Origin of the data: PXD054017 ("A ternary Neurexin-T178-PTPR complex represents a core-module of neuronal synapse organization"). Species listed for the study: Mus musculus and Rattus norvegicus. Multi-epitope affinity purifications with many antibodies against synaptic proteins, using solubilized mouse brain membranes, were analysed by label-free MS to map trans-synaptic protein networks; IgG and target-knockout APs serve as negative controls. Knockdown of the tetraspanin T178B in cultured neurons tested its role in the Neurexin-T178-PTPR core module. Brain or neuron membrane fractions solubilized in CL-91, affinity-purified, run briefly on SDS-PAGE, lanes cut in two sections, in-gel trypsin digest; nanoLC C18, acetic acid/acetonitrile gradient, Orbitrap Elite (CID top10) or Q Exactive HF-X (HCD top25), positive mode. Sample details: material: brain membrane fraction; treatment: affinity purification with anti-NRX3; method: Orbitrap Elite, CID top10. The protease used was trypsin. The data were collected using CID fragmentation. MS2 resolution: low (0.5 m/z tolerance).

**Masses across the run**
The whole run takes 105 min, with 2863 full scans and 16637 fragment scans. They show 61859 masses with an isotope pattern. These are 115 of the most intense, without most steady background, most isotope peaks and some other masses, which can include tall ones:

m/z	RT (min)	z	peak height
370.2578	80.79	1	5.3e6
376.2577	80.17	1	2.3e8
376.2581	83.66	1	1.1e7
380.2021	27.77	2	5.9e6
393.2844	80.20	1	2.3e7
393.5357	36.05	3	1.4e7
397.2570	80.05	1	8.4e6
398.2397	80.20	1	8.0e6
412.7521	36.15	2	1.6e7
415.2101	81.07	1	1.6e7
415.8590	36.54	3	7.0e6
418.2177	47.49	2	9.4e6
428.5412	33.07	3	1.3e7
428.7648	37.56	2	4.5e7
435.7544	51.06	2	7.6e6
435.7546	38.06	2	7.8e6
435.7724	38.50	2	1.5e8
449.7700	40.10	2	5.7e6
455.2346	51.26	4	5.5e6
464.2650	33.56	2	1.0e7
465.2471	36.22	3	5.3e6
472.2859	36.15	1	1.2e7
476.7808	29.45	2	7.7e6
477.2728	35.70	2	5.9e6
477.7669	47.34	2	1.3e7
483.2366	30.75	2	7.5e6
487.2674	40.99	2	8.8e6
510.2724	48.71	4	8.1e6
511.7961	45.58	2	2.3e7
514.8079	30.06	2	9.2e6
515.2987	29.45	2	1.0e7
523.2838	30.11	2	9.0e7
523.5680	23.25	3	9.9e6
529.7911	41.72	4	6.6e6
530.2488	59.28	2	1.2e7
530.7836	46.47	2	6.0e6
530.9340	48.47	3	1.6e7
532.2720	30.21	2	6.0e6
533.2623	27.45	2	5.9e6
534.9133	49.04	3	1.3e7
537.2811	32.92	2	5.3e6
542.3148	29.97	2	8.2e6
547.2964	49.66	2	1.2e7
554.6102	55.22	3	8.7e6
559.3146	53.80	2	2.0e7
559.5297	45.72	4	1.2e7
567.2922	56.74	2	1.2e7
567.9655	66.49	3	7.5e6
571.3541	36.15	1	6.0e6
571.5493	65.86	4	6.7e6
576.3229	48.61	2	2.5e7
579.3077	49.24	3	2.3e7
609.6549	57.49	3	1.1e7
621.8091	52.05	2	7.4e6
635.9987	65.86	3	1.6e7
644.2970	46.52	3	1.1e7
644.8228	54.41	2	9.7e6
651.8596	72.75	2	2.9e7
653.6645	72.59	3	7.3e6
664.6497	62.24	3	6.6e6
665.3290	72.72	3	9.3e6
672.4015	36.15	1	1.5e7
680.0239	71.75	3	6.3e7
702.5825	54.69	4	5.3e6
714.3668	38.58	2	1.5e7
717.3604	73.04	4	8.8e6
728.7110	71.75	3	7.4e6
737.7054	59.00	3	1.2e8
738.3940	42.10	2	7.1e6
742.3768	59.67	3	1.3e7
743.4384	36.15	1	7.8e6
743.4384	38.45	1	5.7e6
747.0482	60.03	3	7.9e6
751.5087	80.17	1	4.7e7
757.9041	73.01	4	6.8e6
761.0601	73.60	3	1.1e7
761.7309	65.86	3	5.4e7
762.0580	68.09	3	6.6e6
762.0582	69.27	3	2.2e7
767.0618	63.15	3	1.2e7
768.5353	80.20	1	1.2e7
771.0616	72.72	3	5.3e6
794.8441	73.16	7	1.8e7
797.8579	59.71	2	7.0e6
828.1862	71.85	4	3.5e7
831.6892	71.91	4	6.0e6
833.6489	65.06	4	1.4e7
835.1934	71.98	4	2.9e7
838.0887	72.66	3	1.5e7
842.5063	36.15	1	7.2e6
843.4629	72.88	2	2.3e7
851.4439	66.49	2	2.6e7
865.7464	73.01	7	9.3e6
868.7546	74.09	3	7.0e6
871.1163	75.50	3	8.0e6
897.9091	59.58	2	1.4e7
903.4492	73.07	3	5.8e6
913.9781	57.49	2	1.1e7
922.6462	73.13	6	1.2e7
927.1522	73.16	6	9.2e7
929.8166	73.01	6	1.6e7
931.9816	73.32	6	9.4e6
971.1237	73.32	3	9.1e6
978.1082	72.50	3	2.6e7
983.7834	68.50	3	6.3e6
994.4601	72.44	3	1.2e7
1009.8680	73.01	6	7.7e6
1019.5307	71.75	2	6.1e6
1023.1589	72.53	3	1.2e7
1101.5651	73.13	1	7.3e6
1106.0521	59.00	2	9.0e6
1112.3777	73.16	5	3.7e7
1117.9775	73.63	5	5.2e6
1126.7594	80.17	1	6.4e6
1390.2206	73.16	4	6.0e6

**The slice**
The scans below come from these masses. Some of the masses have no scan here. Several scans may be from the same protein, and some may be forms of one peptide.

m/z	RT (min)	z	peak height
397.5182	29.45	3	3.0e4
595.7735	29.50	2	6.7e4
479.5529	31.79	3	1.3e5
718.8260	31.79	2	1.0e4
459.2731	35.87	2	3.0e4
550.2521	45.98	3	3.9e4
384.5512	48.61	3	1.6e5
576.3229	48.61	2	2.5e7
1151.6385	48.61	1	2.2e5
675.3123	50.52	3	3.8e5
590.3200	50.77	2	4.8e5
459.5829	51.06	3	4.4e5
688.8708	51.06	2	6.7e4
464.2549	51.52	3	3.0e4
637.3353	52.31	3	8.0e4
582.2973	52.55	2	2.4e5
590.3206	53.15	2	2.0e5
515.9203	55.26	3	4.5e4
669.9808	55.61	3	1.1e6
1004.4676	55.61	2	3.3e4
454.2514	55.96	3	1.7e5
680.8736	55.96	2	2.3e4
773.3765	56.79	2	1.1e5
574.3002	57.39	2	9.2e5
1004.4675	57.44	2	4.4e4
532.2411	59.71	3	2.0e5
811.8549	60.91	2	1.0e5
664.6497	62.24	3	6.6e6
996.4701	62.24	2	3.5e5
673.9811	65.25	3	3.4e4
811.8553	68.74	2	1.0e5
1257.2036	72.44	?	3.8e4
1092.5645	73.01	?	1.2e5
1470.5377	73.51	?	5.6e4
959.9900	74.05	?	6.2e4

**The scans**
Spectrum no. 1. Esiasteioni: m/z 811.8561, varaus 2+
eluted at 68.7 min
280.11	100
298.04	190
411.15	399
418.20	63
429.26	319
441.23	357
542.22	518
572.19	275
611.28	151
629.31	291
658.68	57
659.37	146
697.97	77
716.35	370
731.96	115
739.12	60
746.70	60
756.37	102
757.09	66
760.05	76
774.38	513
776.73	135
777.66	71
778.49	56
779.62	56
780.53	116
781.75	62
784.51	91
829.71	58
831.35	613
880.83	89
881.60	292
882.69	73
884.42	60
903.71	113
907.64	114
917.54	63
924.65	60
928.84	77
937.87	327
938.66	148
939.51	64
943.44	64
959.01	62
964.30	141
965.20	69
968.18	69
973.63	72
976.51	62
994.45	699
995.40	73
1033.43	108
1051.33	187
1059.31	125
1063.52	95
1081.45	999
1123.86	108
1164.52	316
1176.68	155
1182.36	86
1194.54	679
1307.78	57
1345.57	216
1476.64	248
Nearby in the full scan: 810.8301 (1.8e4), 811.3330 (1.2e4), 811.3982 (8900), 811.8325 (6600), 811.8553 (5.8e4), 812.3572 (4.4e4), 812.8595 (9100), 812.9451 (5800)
Call: [Formyl]-EASILSYDGSMYMK, 90%
Protein: Neurexin-3 (Nrxn3, Q6P9K9)
Fragment matches: b3-H2O = 298.04, b4-H2O = 411.15, b4 = 429.26, y3 = 441.23, b5 = 542.22, y4 = 572.19, b6-H2O = 611.28, b6 = 629.31, y5 = 659.37, y12 2+ = 697.97, y6 = 716.35, b7-H2O = 774.38, y7 = 831.35, b9 = 964.30, b9 M+1 = 965.20, y8-H2O = 976.51, y8 = 994.45, y8 M+1 = 995.40, b10-H2O = 1033.43, b10 = 1051.33, y9-H2O = 1063.52, y9 = 1081.45, b11-H2O = 1164.52, y10 = 1194.54, b12 = 1345.57, b13 = 1476.64

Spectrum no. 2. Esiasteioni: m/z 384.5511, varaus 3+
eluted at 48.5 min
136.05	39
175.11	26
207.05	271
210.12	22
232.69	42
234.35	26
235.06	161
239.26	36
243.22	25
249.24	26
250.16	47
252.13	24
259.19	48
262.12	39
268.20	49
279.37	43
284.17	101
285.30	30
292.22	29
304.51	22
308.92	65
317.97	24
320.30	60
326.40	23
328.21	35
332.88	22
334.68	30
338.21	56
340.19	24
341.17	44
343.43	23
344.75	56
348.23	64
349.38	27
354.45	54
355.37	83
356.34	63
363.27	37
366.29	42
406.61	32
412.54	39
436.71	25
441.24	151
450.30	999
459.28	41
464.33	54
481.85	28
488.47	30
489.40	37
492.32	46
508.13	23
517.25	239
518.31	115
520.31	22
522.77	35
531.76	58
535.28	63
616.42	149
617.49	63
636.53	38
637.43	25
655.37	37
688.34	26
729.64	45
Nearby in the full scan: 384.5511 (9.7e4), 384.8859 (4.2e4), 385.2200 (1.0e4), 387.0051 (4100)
Call: AYGLLVATTSR, 99%
Protein: Neurexin-3 (Nrxn3, Q6P9K9)
Fragment matches: imm Y = 136.05, y1 = 175.11, a2 = 207.05, b2 = 235.06, y2 = 262.12, b3 = 292.22, y3 = 363.27, y9-H2O 2+ = 450.30, y4 = 464.33, y5-H2O = 517.25, y5 = 535.28, y6-H2O = 616.42, b7 = 688.34

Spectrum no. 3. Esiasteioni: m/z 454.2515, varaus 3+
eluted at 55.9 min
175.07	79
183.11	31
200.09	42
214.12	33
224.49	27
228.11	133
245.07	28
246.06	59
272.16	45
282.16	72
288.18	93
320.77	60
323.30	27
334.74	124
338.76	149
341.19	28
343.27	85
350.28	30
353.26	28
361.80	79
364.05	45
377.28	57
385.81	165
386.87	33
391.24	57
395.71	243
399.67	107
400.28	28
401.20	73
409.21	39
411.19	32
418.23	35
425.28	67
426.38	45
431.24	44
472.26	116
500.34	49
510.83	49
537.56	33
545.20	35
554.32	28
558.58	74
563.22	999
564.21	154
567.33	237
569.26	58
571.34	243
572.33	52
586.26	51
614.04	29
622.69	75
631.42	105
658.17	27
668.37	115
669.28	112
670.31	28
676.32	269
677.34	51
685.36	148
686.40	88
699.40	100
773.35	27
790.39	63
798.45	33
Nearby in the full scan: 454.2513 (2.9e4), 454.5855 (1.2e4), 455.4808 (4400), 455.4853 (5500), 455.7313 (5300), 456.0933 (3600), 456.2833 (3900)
Call: VKLMVNLDC[Carbamidomethyl]IR, 99%
Protein: Neurexin-3 (Nrxn3, Q6P9K9)
Fragment matches: y1 = 175.07, b2 = 228.11, y2 = 288.18, y5 2+ = 338.76, b3 = 341.19, b6 2+ = 343.27, y6 2+ = 395.71, b7 2+ = 399.67, b4 = 472.26, y8 2+ = 510.83, y4-H2O = 545.20, y4 = 563.22, y4 M+1 = 564.21, y9 2+ = 567.33, b5 = 571.34, b5 M+1 = 572.33, y10 2+ = 631.42, b6-NH3 = 668.37, y5 = 676.32, y5 M+1 = 677.34, b6 = 685.36, b6 M+1 = 686.40, y6 = 790.39, b7 = 798.45

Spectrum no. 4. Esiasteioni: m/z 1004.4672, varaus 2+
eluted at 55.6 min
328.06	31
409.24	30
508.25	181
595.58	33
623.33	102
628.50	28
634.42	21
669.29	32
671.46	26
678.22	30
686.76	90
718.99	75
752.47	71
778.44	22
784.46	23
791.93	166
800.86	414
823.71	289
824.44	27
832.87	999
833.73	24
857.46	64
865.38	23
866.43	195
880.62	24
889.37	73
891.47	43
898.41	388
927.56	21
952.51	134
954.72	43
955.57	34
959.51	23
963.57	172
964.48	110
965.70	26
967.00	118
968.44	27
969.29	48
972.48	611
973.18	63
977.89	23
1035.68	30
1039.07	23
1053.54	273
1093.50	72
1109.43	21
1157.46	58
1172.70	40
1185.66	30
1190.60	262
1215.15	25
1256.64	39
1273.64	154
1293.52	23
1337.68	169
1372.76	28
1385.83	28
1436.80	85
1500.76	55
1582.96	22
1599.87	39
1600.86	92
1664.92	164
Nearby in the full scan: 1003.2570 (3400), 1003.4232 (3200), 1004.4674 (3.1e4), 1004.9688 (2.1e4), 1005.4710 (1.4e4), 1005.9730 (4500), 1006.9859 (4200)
Call: VIMPMVM[Oxidation]HTEAEDVSFR, 99%
Protein: Neurexin-3 (Nrxn3, Q6P9K9)
Fragment matches: y3 = 409.24, y4 = 508.25, y5 = 623.33, y11 2+ = 669.29, b6 = 671.46, y12 2+ = 718.99, y6 = 752.47, y13 2+ = 784.46, b14 2+ = 800.86, y14 2+ = 832.87, y15 2+ = 898.41, a8 = 927.56, y8 = 952.51, y9-H2O = 1035.68, y9 = 1053.54, y10-H2O = 1172.70, b10 = 1185.66, y10 = 1190.60, b11 = 1256.64, y11 = 1337.68, b12 = 1385.83, y12 = 1436.80, b13 = 1500.76, b14 = 1599.87, y14 = 1664.92

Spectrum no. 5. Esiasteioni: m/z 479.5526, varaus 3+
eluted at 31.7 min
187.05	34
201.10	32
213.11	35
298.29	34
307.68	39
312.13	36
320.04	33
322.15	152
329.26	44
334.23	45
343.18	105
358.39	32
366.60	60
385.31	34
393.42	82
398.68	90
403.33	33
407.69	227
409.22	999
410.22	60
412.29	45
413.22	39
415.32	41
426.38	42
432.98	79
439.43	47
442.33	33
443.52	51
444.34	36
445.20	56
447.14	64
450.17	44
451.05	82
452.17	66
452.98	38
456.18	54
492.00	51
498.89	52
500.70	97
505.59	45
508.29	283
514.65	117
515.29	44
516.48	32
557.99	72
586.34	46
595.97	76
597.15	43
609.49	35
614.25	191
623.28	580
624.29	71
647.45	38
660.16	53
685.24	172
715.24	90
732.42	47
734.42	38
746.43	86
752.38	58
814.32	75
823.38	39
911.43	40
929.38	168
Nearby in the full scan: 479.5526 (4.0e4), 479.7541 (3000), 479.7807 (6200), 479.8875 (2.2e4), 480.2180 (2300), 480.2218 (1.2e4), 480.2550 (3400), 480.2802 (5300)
Relative to scan 4, this peptide measures about 571.28 Da lighter. Recurring here: scan 4's y3, y4, y5 and y6. Shifted by that mass: that scan's b10 to 614.25 (b5 here), b11 to 685.24 (b6 here), b12 to 814.32 (b7 here), b13 to 929.38 (b8 here).
Call: VM[Oxidation]HTEAEDVSFR, 99%
Protein: Neurexin-3 (Nrxn3, Q6P9K9)
Fragment matches: y2 = 322.15, b6 2+ = 343.18, b7-H2O 2+ = 398.68, b7 2+ = 407.69, y3 = 409.22, y3 M+1 = 410.22, y7 2+ = 412.29, y4 = 508.29, b9 2+ = 514.65, b5 = 614.25, y5 = 623.28, y5 M+1 = 624.29, b6 = 685.24, y6 = 752.38, b7 = 814.32, y7 = 823.38, b8 = 929.38

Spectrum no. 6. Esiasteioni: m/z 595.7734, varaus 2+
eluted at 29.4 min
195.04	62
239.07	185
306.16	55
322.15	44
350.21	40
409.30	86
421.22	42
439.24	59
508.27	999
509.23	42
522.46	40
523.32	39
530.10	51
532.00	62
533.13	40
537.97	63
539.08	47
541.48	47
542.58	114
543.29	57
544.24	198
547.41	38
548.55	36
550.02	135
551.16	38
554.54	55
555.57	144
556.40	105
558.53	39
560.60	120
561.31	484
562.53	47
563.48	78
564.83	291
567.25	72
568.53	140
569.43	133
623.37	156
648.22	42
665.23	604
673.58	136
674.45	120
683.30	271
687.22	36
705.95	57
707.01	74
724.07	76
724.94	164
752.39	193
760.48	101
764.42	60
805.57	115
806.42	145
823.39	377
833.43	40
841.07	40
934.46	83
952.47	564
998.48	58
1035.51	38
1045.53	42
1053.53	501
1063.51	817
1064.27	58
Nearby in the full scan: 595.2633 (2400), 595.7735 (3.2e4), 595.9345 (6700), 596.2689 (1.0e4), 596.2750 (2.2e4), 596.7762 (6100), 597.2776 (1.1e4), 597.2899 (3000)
Relative to scan 5, this peptide measures about 246.10 Da lighter. Recurring here: that scan's y2, y3, y4, y5, y6 and y7. Shifted by that mass: that scan's b6 to 439.24 (b4 here), b8 to 683.30 (b6 here).
Call: HTEAEDVSFR, 99%
Protein: Neurexin-3 (Nrxn3, Q6P9K9)
Fragment matches: b2 = 239.07, y2 = 322.15, b3-H2O = 350.21, y3 = 409.30, b4-H2O = 421.22, b4 = 439.24, y4 = 508.27, y4 M+1 = 509.23, y5 = 623.37, b6-H2O = 665.23, b6 = 683.30, y6 = 752.39, b7-H2O = 764.42, y7-NH3 = 806.42, y7 = 823.39, y8-H2O = 934.46, y8 = 952.47, b9-H2O = 998.48, y9-H2O = 1035.51, y9 = 1053.53

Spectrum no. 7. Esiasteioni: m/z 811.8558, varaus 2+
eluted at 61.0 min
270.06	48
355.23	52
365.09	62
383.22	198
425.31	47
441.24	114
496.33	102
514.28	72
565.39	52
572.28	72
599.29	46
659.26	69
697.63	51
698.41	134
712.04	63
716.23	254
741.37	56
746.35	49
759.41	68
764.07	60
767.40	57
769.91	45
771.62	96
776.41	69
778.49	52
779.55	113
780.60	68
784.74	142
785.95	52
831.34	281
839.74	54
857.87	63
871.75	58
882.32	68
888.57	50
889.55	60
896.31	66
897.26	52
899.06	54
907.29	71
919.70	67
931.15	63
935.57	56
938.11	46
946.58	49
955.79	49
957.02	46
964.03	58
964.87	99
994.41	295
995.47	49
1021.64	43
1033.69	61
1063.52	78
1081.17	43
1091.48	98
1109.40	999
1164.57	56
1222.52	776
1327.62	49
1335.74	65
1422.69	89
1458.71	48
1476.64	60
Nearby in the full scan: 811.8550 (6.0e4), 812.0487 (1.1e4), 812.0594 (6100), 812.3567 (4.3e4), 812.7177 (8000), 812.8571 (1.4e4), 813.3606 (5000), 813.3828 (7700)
Same precursor as scan 1, but 8 min earlier. A modification may sit on another residue here, which would move the fragments between the two sites. Recurring here: that scan's y3, y4, y5, y6, y7 and y8.
Call: EASILS[Formyl]YDGSMYMK, 90%
Protein: Neurexin-3 (Nrxn3, Q6P9K9)
Fragment matches: b3-H2O = 270.06, b4-H2O = 383.22, y3 = 441.24, b5-H2O = 496.33, b5 = 514.28, y4 = 572.28, y5 = 659.26, y6-H2O = 698.41, y6 = 716.23, y7 = 831.34, b8 = 907.29, y8 = 994.41, y8 M+1 = 995.47, y9-H2O = 1091.48, y9 = 1109.40, b11-H2O = 1164.57, y10 = 1222.52, b12-H2O = 1327.62, y11 = 1335.74, y12 = 1422.69, b13-H2O = 1458.71

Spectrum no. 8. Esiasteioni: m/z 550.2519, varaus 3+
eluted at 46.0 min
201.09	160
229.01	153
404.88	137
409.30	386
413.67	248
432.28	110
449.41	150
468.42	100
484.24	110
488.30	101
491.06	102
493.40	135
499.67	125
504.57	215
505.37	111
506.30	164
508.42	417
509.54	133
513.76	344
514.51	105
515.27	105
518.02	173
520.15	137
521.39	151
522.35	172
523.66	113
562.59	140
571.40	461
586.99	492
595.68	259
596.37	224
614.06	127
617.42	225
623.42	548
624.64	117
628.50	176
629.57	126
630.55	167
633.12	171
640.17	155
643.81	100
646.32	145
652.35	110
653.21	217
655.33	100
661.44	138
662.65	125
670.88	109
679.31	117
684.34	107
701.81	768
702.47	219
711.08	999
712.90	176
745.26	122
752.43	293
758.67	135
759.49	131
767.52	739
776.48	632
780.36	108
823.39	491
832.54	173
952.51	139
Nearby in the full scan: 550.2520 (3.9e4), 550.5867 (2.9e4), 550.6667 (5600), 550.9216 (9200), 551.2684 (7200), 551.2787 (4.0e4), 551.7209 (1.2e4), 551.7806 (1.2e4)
Relative to scan 6, this peptide measures about 458.20 Da heavier. Recurring here: scan 6's y3, y4, y5, y6, y7 and y8.
Call: PMVMHTEAEDVSFR, 99%
Protein: Neurexin-3 (Nrxn3, Q6P9K9)
Fragment matches: b7-H2O 2+ = 404.88, y3 = 409.30, b7 2+ = 413.67, b8 2+ = 449.41, y4 = 508.42, y4 M+1 = 509.54, b9 2+ = 513.76, b10 2+ = 571.40, y10-H2O 2+ = 586.99, b5 = 596.37, y5 = 623.42, y11 2+ = 661.44, y12 2+ = 711.08, y6 = 752.43, y13 2+ = 776.48, y7 = 823.39, y8 = 952.51

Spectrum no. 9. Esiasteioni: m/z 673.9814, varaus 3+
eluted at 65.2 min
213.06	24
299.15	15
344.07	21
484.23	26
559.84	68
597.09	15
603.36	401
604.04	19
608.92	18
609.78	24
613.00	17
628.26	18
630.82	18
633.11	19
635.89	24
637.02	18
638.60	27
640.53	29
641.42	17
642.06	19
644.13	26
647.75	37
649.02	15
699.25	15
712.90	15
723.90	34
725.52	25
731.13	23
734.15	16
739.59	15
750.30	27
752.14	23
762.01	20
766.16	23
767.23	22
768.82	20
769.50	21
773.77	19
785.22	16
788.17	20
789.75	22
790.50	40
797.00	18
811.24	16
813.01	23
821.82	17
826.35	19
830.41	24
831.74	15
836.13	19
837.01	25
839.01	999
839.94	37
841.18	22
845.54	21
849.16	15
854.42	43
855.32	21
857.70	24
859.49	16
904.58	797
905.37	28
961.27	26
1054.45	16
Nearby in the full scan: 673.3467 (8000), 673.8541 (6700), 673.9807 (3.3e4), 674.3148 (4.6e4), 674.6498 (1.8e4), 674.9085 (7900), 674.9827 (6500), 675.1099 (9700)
Call: VIMPMVMHT[Formyl]EAEDVSFR, 30%
Protein: Neurexin-3 (Nrxn3, Q6P9K9), if the peptide is right
Fragment matches: b2 = 213.06, b3 = 344.07, y15 3+ = 603.36, y10 2+ = 609.78, y13 2+ = 790.50, y14 2+ = 839.01, y15 2+ = 904.58

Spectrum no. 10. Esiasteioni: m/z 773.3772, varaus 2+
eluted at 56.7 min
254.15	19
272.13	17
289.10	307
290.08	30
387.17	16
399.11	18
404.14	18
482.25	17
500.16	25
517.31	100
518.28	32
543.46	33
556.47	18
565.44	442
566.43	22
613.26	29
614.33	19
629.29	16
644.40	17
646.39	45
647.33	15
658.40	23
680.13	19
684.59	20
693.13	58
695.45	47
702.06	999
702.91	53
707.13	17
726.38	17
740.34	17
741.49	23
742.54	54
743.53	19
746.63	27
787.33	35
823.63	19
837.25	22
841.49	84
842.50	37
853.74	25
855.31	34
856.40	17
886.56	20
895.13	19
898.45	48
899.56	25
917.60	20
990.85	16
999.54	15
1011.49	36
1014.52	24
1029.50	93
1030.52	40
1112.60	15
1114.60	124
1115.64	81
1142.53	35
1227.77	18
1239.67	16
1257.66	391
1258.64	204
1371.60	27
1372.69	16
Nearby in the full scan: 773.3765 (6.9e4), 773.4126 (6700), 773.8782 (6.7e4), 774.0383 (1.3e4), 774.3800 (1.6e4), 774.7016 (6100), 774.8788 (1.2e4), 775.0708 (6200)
Call: [Formyl]-DSADTLRLELDGGR, 85%
Protein: Neurexin-3 (Nrxn3, Q6P9K9)
Fragment matches: y3 = 289.10, b5-H2O = 500.16, y5 = 517.31, y10 2+ = 565.44, b6-H2O = 613.26, y6 = 646.39, y6 M+1 = 647.33, y12 2+ = 658.40, y13 2+ = 702.06, y7-H2O = 741.49, y7-NH3 = 742.54, y7-NH3 M+1 = 743.53, b7 = 787.33, y8-NH3 = 898.45, y8-NH3 M+1 = 899.56, b9 = 1029.50, b9 M+1 = 1030.52, a10 = 1114.60, b10 = 1142.53, b11 = 1257.66, b11 M+1 = 1258.64, b13 = 1371.60, b13 M+1 = 1372.69

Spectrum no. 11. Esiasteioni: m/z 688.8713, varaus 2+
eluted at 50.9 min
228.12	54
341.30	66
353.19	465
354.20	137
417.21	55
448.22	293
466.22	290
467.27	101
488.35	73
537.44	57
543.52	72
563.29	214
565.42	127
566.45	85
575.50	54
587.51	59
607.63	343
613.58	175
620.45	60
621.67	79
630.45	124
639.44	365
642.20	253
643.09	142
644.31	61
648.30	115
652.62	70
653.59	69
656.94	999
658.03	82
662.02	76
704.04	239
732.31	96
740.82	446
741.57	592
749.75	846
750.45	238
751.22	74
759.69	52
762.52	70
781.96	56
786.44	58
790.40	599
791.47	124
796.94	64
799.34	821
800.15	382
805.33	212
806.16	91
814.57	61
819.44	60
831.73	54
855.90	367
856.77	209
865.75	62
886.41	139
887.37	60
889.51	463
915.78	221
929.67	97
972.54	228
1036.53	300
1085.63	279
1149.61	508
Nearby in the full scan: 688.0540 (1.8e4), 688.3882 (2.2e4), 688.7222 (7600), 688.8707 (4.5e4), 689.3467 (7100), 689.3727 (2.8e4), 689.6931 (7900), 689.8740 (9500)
Relative to scan 3, the neutral mass is about 16.00 Da heavier. The peaks in common include scan 3's b2, b3, y4 and y6. Moved by the same mass, divided by the ion's charge: scan 3's b4 to 488.35, b5 to 587.51, b7 to 814.57, y9 2+ to 575.50, y10 2+ to 639.44.
Call: VKLM[Oxidation]VNLDC[Carbamidomethyl]IR, 99%
Protein: Neurexin-3 (Nrxn3, Q6P9K9)
Fragment matches: b2 = 228.12, b3 = 341.30, y3 = 448.22, b4 = 488.35, y4 = 563.29, y9 2+ = 575.50, b5 = 587.51, y10-H2O 2+ = 630.45, y10 2+ = 639.44, a7 = 786.44, y6 = 790.40, y6 M+1 = 791.47, b7 = 814.57, y7 = 889.51, b8 = 929.67, y8 = 1036.53, y9 = 1149.61

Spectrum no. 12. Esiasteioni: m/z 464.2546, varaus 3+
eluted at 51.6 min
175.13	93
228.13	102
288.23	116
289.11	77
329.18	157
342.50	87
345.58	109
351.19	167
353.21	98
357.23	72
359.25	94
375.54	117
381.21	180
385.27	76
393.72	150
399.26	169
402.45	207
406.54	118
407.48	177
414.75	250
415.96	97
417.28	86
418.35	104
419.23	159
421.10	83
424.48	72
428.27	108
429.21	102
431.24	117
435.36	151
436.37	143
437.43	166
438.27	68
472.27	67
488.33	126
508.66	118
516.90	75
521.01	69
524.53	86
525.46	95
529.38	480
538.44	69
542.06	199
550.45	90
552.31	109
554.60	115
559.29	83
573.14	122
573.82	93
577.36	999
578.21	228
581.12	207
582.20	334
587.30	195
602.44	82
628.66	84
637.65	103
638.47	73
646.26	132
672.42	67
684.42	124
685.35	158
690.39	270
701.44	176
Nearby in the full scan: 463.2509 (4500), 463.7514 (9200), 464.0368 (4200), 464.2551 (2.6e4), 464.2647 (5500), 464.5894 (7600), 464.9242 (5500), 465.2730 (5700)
Against scan 11, the neutral mass is about 14.01 Da heavier. Recurring here: scan 11's b2, b4 and b5. Shifted by that mass, divided by the ion's charge: that scan's y4 to 577.36, y9 2+ to 582.20.
Call: VKLM[Oxidation]VNLDC[Propionamide]IR, 70%
Protein: Neurexin-3 (Nrxn3, Q6P9K9), if the peptide is right
Fragment matches: y1 = 175.13, b2 = 228.13, y2 = 288.23, b6 2+ = 351.19, b4 = 488.33, y8-H2O 2+ = 516.90, b9 2+ = 552.31, y4-H2O = 559.29, y4 = 577.36, y4 M+1 = 578.21, y9 2+ = 582.20, b5 = 587.30, y5-H2O = 672.42, y5 = 690.39, b6 = 701.44

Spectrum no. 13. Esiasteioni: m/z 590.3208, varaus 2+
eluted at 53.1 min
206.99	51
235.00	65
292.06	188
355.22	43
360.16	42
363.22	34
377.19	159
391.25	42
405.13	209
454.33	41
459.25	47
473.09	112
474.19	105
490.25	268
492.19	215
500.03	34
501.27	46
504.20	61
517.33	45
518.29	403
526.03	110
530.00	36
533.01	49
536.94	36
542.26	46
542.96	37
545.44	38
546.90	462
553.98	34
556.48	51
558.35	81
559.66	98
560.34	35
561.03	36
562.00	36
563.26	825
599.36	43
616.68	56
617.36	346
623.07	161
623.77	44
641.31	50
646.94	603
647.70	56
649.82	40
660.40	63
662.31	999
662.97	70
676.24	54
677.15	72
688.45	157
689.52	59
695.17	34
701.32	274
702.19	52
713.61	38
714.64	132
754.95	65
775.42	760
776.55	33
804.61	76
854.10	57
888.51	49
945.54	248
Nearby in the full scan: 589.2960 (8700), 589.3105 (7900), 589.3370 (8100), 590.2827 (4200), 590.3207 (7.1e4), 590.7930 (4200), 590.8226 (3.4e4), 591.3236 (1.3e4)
Call: AYGLLVATTS[Formyl]R, 40%; else AYGLLVATT[Formyl]SR, 30%; else AYGLLVAT[Formyl]TSR, 20%
Protein: Neurexin-3 (Nrxn3, Q6P9K9)
Fragment matches (first sequence): b2 = 235.00, b3 = 292.06, a4 = 377.19, y3 = 391.25, b4 = 405.13, a5 = 490.25, y4 = 492.19, b5 = 518.29, y5 = 563.26, b6-H2O = 599.36, b6 = 617.36, a7 = 660.40, y6 = 662.31, b7 = 688.45, b7 M+1 = 689.52, y7 = 775.42, y7 M+1 = 776.55, y8 = 888.51, y9 = 945.54

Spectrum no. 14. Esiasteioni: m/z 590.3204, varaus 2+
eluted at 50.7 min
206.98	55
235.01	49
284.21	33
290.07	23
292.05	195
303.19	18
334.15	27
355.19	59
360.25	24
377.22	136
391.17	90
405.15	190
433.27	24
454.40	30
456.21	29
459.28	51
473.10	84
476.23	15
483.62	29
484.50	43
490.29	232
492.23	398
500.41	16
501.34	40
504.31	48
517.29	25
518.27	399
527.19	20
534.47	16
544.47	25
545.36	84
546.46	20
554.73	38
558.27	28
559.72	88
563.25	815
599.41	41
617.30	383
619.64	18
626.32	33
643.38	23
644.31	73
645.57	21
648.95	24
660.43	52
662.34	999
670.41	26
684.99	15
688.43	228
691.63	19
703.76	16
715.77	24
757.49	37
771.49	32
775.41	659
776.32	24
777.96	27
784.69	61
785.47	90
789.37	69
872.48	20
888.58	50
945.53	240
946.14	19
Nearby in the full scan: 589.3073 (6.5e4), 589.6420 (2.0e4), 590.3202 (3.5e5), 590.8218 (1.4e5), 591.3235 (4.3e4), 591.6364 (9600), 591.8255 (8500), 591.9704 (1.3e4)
Relative to scan 2, the neutral mass is about 27.99 Da heavier. Shared peaks include scan 2's b2, b3 and b7. Moved by the same mass: that scan's y2 to 290.07, y3 to 391.17, y4 to 492.23, y5 to 563.25.
Call: AYGLLVATTS[Formyl]R, 85%
Protein: Neurexin-3 (Nrxn3, Q6P9K9)
Fragment matches: b2 = 235.01, y2 = 290.07, b3 = 292.05, a4 = 377.22, y3 = 391.17, b4 = 405.15, y9 2+ = 473.10, a5 = 490.29, y4 = 492.23, b5 = 518.27, y5 = 563.25, b6-H2O = 599.41, b6 = 617.30, y6-H2O = 644.31, a7 = 660.43, y6 = 662.34, b7-H2O = 670.41, b7 = 688.43, y7-H2O = 757.49, b8-H2O = 771.49, y7 = 775.41, y7 M+1 = 776.32, b8 = 789.37, b9-H2O = 872.48, y8 = 888.58, y9 = 945.53

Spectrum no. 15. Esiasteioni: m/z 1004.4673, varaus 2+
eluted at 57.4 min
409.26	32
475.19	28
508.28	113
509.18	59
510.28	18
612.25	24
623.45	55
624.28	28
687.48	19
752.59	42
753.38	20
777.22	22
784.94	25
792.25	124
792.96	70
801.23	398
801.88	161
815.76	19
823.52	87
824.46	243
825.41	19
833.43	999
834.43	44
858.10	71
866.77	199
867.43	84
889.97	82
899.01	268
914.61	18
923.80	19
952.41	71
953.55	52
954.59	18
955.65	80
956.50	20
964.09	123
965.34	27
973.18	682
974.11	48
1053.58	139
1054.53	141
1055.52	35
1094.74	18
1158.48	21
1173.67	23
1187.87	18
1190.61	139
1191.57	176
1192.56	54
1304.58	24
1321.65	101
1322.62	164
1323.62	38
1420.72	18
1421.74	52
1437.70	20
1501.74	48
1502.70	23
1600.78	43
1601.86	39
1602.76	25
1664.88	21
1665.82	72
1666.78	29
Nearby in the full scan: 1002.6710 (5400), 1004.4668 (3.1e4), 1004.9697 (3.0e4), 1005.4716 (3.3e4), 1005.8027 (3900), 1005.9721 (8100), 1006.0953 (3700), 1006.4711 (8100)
The same precursor as scan 4, but 2 min later. A modification may sit on another residue here, which would move the fragments between the two sites. Shared peaks include that scan's y3, y4, y5, y6, y8, y9 and y10.
Call: VIM[Oxidation]PMVMHTEAEDVSFR, 55%; else VIMPM[Oxidation]VMHTEAEDVSFR, 45%
Protein: Neurexin-3 (Nrxn3, Q6P9K9)
Fragment matches (first sequence): y3 = 409.26, y4 = 508.28, y5 = 623.45, y5 M+1 = 624.28, b6 = 687.48, y6 = 752.59, y7 = 823.52, y8 = 952.41, y8 M+1 = 953.55, b8 = 955.65, b8 M+1 = 956.50, y9 = 1053.58, y10-NH3 = 1173.67, y10 = 1190.61, y11-NH3 = 1304.58, y11 = 1321.65

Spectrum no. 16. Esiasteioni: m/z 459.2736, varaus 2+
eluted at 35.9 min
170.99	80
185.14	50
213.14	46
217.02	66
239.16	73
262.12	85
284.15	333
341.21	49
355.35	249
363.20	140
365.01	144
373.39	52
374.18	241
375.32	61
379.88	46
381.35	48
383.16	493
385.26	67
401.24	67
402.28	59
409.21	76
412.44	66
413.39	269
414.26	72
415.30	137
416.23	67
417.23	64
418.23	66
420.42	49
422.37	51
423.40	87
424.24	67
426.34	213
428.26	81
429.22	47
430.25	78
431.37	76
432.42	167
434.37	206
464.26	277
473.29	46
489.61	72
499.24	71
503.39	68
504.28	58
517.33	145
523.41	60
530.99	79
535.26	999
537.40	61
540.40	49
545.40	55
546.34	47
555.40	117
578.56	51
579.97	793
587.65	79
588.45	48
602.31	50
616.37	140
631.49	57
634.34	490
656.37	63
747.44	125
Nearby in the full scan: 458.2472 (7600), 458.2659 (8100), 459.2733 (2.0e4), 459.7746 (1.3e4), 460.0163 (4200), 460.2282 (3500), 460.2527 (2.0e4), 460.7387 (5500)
Relative to scan 2, this peptide measures about 234.10 Da lighter. The peaks in common include that scan's y2, y3, y4 and y5.
Call: GLLVATTSR, 99%
Protein: Neurexin-3 (Nrxn3, Q6P9K9)
Fragment matches: b2 = 170.99, y2 = 262.12, b3 = 284.15, y3 = 363.20, y7 2+ = 374.18, b4 = 383.16, y4 = 464.26, y5-H2O = 517.33, y5 = 535.26, b6-H2O = 537.40, b6 = 555.40, y6-H2O = 616.37, y6 = 634.34, b7 = 656.37, y7 = 747.44

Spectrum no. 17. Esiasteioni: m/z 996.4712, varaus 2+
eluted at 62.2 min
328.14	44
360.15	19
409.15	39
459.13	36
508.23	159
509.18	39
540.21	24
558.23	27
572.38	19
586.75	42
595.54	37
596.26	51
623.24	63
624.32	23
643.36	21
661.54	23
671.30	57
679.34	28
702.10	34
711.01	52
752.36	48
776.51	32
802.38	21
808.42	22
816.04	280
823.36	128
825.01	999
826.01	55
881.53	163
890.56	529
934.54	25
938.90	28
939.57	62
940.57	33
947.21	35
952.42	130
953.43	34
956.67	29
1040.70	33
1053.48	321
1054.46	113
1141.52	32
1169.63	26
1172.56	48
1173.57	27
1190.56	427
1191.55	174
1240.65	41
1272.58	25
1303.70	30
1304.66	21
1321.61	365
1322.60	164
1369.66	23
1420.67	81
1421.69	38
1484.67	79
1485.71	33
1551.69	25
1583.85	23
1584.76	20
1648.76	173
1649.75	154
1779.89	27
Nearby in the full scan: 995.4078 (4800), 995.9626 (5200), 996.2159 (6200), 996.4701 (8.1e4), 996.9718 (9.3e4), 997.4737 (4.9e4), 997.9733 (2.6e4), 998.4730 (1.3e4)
Against scan 4, this peptide measures about 15.99 Da lighter. Recurring here: scan 4's b6, y3, y4, y5, y6, y8, y9 and y10. Moved by the same mass: scan 4's b10 to 1169.63, b11 to 1240.65, b12 to 1369.66, b13 to 1484.67, b14 to 1583.85.
Call: VIMPMVMHTEAEDVSFR, 99%
Protein: Neurexin-3 (Nrxn3, Q6P9K9)
Fragment matches: y3 = 409.15, y4 = 508.23, y4 M+1 = 509.18, b5 = 572.38, y5 = 623.24, y5 M+1 = 624.32, a6 = 643.36, y11 2+ = 661.54, b6 = 671.30, y12 2+ = 711.01, y6 = 752.36, y13 2+ = 776.51, b7 = 802.38, y14-H2O 2+ = 816.04, y7 = 823.36, y14 2+ = 825.01, y15-H2O 2+ = 881.53, y15 2+ = 890.56, y8-H2O = 934.54, b8 = 939.57, b8 M+1 = 940.57, y8 = 952.42, y8 M+1 = 953.43, y9 = 1053.48, y9 M+1 = 1054.46, a10 = 1141.52, b10 = 1169.63, y10-H2O = 1172.56, y10 = 1190.56, y10 M+1 = 1191.55, b11 = 1240.65, y11-H2O = 1303.70, y11-H2O M+1 = 1304.66, y11 = 1321.61, y11 M+1 = 1322.60, b12 = 1369.66, y12 = 1420.67, y12 M+1 = 1421.69, b13 = 1484.67, b13 M+1 = 1485.71, y13 = 1551.69, b14 = 1583.85, b14 M+1 = 1584.76, y14 = 1648.76, y14 M+1 = 1649.75, y15 = 1779.89

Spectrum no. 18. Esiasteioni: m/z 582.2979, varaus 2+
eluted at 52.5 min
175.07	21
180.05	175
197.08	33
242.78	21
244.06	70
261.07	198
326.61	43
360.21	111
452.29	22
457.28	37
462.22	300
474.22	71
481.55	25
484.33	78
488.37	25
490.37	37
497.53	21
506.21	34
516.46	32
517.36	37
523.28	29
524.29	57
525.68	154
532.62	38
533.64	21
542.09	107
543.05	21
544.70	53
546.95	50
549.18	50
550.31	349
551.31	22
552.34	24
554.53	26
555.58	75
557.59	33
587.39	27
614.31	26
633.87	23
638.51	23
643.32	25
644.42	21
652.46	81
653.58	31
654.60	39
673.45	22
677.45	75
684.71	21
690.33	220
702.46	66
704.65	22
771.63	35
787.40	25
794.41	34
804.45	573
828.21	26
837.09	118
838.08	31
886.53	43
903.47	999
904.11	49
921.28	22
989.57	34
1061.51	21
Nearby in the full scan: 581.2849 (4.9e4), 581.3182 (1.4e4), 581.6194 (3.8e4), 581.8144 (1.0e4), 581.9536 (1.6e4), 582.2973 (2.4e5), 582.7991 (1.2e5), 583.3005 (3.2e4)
Call: LM[Oxidation]VNLDC[Propionamide]IR, 75%
Protein: Neurexin-3 (Nrxn3, Q6P9K9), if the peptide is right
Fragment matches: y1 = 175.07, b2 = 261.07, b3 = 360.21, b4-NH3 = 457.28, y3 = 462.22, b4 = 474.22, y8 2+ = 525.68, b5 = 587.39, y5 = 690.33, b6 = 702.46, y6-NH3 = 787.40, y6 = 804.45, y7-NH3 = 886.53, y7 = 903.47, b8 = 989.57

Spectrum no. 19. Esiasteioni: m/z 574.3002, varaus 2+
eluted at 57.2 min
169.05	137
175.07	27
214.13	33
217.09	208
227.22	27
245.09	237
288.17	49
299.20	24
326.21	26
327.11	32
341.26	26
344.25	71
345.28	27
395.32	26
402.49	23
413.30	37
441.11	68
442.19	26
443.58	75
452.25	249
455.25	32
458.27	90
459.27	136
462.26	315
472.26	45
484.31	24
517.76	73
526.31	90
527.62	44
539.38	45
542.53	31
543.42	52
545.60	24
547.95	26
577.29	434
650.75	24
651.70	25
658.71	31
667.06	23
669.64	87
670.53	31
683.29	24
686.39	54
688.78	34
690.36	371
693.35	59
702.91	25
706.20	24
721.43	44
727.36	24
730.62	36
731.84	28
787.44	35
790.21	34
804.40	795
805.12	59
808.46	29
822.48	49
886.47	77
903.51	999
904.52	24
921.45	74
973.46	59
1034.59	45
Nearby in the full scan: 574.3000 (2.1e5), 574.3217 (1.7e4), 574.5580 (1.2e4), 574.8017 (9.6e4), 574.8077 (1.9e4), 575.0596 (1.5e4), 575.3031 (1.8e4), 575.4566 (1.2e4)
Against scan 3, the neutral mass is about 213.15 Da lighter. Shared peaks include scan 3's y1 and y2. Shifted by that mass: that scan's y6 to 577.29 (y4 here).
Call: LMVNLDC[Propionamide]IR, 90%
Protein: Neurexin-3 (Nrxn3, Q6P9K9)
Fragment matches: y1 = 175.07, a2 = 217.09, b2-H2O = 227.22, b2 = 245.09, y2 = 288.17, b3-H2O = 326.21, b3 = 344.25, y7 2+ = 452.25, b4 = 458.27, y3 = 462.26, y8 2+ = 517.76, y4 = 577.29, b6 = 686.39, y5 = 690.36, y6-NH3 = 787.44, y6 = 804.40, y7-NH3 = 886.47, y7 = 903.51, y7 M+1 = 904.52, b8 = 973.46, y8 = 1034.59

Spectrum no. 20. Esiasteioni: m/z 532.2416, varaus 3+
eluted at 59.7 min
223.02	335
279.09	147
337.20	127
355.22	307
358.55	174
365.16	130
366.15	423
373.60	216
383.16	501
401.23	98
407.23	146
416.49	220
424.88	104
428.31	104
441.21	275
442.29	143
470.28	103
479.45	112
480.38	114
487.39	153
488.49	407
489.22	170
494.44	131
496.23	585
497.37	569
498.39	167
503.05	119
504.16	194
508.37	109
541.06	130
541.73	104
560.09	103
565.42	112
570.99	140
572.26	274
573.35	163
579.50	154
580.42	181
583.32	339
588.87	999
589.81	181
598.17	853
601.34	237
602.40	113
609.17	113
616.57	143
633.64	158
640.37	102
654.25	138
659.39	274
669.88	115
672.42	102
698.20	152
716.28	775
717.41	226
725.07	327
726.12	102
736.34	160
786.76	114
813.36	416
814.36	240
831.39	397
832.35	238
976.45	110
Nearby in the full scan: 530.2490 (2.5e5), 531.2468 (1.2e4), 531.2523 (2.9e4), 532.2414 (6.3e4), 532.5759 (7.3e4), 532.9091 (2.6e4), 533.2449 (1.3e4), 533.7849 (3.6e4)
Compared with scan 7, this peptide measures about 27.99 Da lighter. Recurring here: scan 7's y3, y4, y6 and y7.
Call: EASILSYDGSMYMK, 80%; else EATVLSYDGSMYMK, 15%
Protein: Neurexin-3 (Nrxn3, Q6P9K9), if the peptide is right
Fragment matches (first sequence): b7 2+ or b4-H2O = 383.16, b4 = 401.23, y7 2+ = 416.49, y3 = 441.21, y4 = 572.26, b6-H2O = 583.32, y10 2+ = 598.17, b6 = 601.34, b6 M+1 = 602.40, y11 2+ = 654.25, y5 or b12 2+ = 659.39, y6 = 716.28, y6 M+1 = 717.41, b13 2+ = 725.07, y7 = 831.39, y7 M+1 = 832.35

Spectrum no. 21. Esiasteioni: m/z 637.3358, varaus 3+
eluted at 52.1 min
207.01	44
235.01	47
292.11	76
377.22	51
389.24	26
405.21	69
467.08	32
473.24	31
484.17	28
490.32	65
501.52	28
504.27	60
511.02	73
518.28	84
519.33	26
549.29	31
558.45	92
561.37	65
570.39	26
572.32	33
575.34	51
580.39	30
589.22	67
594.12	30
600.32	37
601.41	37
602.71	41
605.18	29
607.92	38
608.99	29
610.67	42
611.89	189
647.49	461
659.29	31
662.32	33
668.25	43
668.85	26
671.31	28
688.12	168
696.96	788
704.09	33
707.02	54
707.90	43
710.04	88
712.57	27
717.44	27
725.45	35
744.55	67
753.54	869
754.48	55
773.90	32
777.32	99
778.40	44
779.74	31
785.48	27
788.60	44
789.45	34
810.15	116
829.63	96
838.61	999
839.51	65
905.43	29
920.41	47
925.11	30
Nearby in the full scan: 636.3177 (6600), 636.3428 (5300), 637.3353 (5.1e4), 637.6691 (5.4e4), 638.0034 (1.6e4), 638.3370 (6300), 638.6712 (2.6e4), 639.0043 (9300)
Against scan 14, the neutral mass is about 730.36 Da heavier. The peaks in common include that scan's b2, b3, b4 and b5. Shifted by that mass, divided by the ion's charge: that scan's y9 2+ to 838.61 (y16 2+ here).
Call: AYGLLVATTSRDSADTLR, 99%
Protein: Neurexin-3 (Nrxn3, Q6P9K9)
Fragment matches: b2 = 235.01, b3 = 292.11, y3 = 389.24, b4 = 405.21, y4 = 504.27, b5 = 518.28, b5 M+1 = 519.33, b11-H2O 2+ = 558.45, y10 2+ = 561.37, y5 = 575.34, y11 2+ = 611.89, y12 2+ = 647.49, y6 = 662.32, y13-H2O 2+ = 688.12, y13 2+ = 696.96, y14 2+ = 753.54, y7 = 777.32, y7 M+1 = 778.40, y15 2+ = 810.15, y16-H2O 2+ = 829.63, y16 2+ = 838.61

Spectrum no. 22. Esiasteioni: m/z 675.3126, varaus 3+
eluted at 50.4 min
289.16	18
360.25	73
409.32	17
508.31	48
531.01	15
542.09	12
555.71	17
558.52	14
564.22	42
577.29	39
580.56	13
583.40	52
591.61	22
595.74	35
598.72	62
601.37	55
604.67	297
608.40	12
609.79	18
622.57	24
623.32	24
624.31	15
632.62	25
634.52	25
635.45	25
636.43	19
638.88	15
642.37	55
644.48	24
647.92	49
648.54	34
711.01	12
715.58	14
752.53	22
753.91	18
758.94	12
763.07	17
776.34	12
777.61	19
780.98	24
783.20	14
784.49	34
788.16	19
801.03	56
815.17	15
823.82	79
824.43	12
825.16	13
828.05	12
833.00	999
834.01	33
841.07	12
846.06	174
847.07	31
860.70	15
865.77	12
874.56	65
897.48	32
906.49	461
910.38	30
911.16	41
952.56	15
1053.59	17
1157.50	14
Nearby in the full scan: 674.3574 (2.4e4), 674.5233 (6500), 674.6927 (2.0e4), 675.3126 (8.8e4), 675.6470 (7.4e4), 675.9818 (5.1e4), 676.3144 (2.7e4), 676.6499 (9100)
Relative to scan 4, the neutral mass is about 16.00 Da heavier. Shared peaks include scan 4's y4, y5, y6, y13 2+ and y14 2+. Moved by the same mass, divided by the ion's charge: scan 4's y15 2+ to 906.49.
Call: VIM[Oxidation]PM[Oxidation]VMHTEAEDVSFR, 75%; else VIM[Oxidation]PMVM[Oxidation]HTEAEDVSFR, 20%
Protein: Neurexin-3 (Nrxn3, Q6P9K9)
Fragment matches (first sequence): b3 = 360.25, y4 = 508.31, y10 2+ = 595.74, b10 2+ = 601.37, y15 3+ = 604.67, y5 = 623.32, y6 = 752.53, y13 2+ = 784.49, y14 2+ = 833.00, y15-H2O 2+ = 897.48, y15 2+ = 906.49

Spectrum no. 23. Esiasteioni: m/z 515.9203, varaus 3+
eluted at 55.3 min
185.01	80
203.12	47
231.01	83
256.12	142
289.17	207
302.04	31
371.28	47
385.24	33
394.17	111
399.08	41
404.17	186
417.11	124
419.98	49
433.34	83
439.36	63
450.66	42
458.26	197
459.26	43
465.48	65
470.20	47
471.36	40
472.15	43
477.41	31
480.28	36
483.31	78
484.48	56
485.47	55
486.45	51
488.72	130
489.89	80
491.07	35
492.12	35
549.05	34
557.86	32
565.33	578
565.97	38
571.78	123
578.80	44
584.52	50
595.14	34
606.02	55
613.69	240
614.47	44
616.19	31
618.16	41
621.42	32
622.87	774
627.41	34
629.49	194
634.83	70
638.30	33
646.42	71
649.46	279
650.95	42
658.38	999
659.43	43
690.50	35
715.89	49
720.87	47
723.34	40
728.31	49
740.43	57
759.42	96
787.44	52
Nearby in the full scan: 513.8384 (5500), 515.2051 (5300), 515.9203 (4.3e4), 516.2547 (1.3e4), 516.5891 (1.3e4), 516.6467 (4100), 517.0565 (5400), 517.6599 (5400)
Same neutral mass as scan 10, at another charge. A modification may sit on another residue here, which would move the fragments between the two sites. Shared peaks include scan 10's b7, y3, y10 2+ and y12 2+.
Call: DS[Formyl]ADTLRLELDGGR, 70%; else [Formyl]-DSADTLRLELDGGR, 20%
Protein: Neurexin-3 (Nrxn3, Q6P9K9)
Fragment matches (first sequence): b2 = 231.01, y3 = 289.17, b3 = 302.04, b7 2+ = 394.17, b4-H2O = 399.08, y4 = 404.17, b4 = 417.11, y8 2+ = 458.26, y10 2+ = 565.33, b10 2+ = 571.78, y11 2+ = 622.87, b11 2+ = 629.49, y12-H2O 2+ or b12-NH3 2+ = 649.46, y12 2+ = 658.38, y13 2+ = 715.89, y7 = 759.42, b7 = 787.44

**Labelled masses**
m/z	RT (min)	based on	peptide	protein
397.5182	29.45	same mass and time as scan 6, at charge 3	HTEAEDVSFR	Nrxn3
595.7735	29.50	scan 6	HTEAEDVSFR	Nrxn3
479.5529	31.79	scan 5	VM[Oxidation]HTEAEDVSFR	Nrxn3
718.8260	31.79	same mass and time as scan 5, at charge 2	VM[Oxidation]HTEAEDVSFR	Nrxn3
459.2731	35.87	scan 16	GLLVATTSR	Nrxn3
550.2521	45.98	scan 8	PMVMHTEAEDVSFR	Nrxn3
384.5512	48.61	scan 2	AYGLLVATTSR	Nrxn3
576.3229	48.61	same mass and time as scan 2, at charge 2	AYGLLVATTSR	Nrxn3
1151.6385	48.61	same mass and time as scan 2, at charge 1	AYGLLVATTSR	Nrxn3
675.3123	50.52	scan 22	VIM[Oxidation]PM[Oxidation]VMHTEAEDVSFR (site uncertain)	Nrxn3
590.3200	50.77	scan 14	AYGLLVATTS[Formyl]R	Nrxn3
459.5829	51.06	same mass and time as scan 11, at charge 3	VKLM[Oxidation]VNLDC[Carbamidomethyl]IR	Nrxn3
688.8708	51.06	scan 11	VKLM[Oxidation]VNLDC[Carbamidomethyl]IR	Nrxn3
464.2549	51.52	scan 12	VKLM[Oxidation]VNLDC[Propionamide]IR (uncertain)	Nrxn3, if the peptide is right
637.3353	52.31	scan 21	AYGLLVATTSRDSADTLR	Nrxn3
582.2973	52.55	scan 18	LM[Oxidation]VNLDC[Propionamide]IR (uncertain)	Nrxn3, if the peptide is right
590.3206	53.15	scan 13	AYGLLVATTS[Formyl]R (site uncertain)	Nrxn3
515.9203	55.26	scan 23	DS[Formyl]ADTLRLELDGGR (site uncertain)	Nrxn3
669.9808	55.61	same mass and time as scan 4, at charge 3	VIMPMVM[Oxidation]HTEAEDVSFR	Nrxn3
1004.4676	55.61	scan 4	VIMPMVM[Oxidation]HTEAEDVSFR	Nrxn3
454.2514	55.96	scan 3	VKLMVNLDC[Carbamidomethyl]IR	Nrxn3
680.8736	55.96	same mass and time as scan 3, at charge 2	VKLMVNLDC[Carbamidomethyl]IR	Nrxn3
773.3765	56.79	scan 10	[Formyl]-DSADTLRLELDGGR	Nrxn3
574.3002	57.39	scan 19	LMVNLDC[Propionamide]IR	Nrxn3
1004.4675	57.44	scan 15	VIM[Oxidation]PMVMHTEAEDVSFR (site uncertain)	Nrxn3
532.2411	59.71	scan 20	EASILSYDGSMYMK (uncertain)	Nrxn3, if the peptide is right
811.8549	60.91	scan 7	EASILS[Formyl]YDGSMYMK	Nrxn3
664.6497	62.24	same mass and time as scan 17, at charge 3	VIMPMVMHTEAEDVSFR	Nrxn3
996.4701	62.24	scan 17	VIMPMVMHTEAEDVSFR	Nrxn3
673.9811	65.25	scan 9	VIMPMVMHT[Formyl]EAEDVSFR (only a guess)	Nrxn3, if the peptide is right
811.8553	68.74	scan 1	[Formyl]-EASILSYDGSMYMK	Nrxn3
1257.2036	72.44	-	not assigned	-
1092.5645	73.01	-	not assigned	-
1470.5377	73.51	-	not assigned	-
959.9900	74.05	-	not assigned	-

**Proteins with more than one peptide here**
- Scans 1, 2, 3, 4, 5, 6, 7, 8, 10, 11, 13, 14, 15, 16, 17, 19, 21, 22 and 23: 11 peptides of Neurexin-3 (Nrxn3, Q6P9K9). These scans cover residues 682-712 and 718-753 of its 1571 residues. Scans 9, 12, 18 and 20 may belong here too.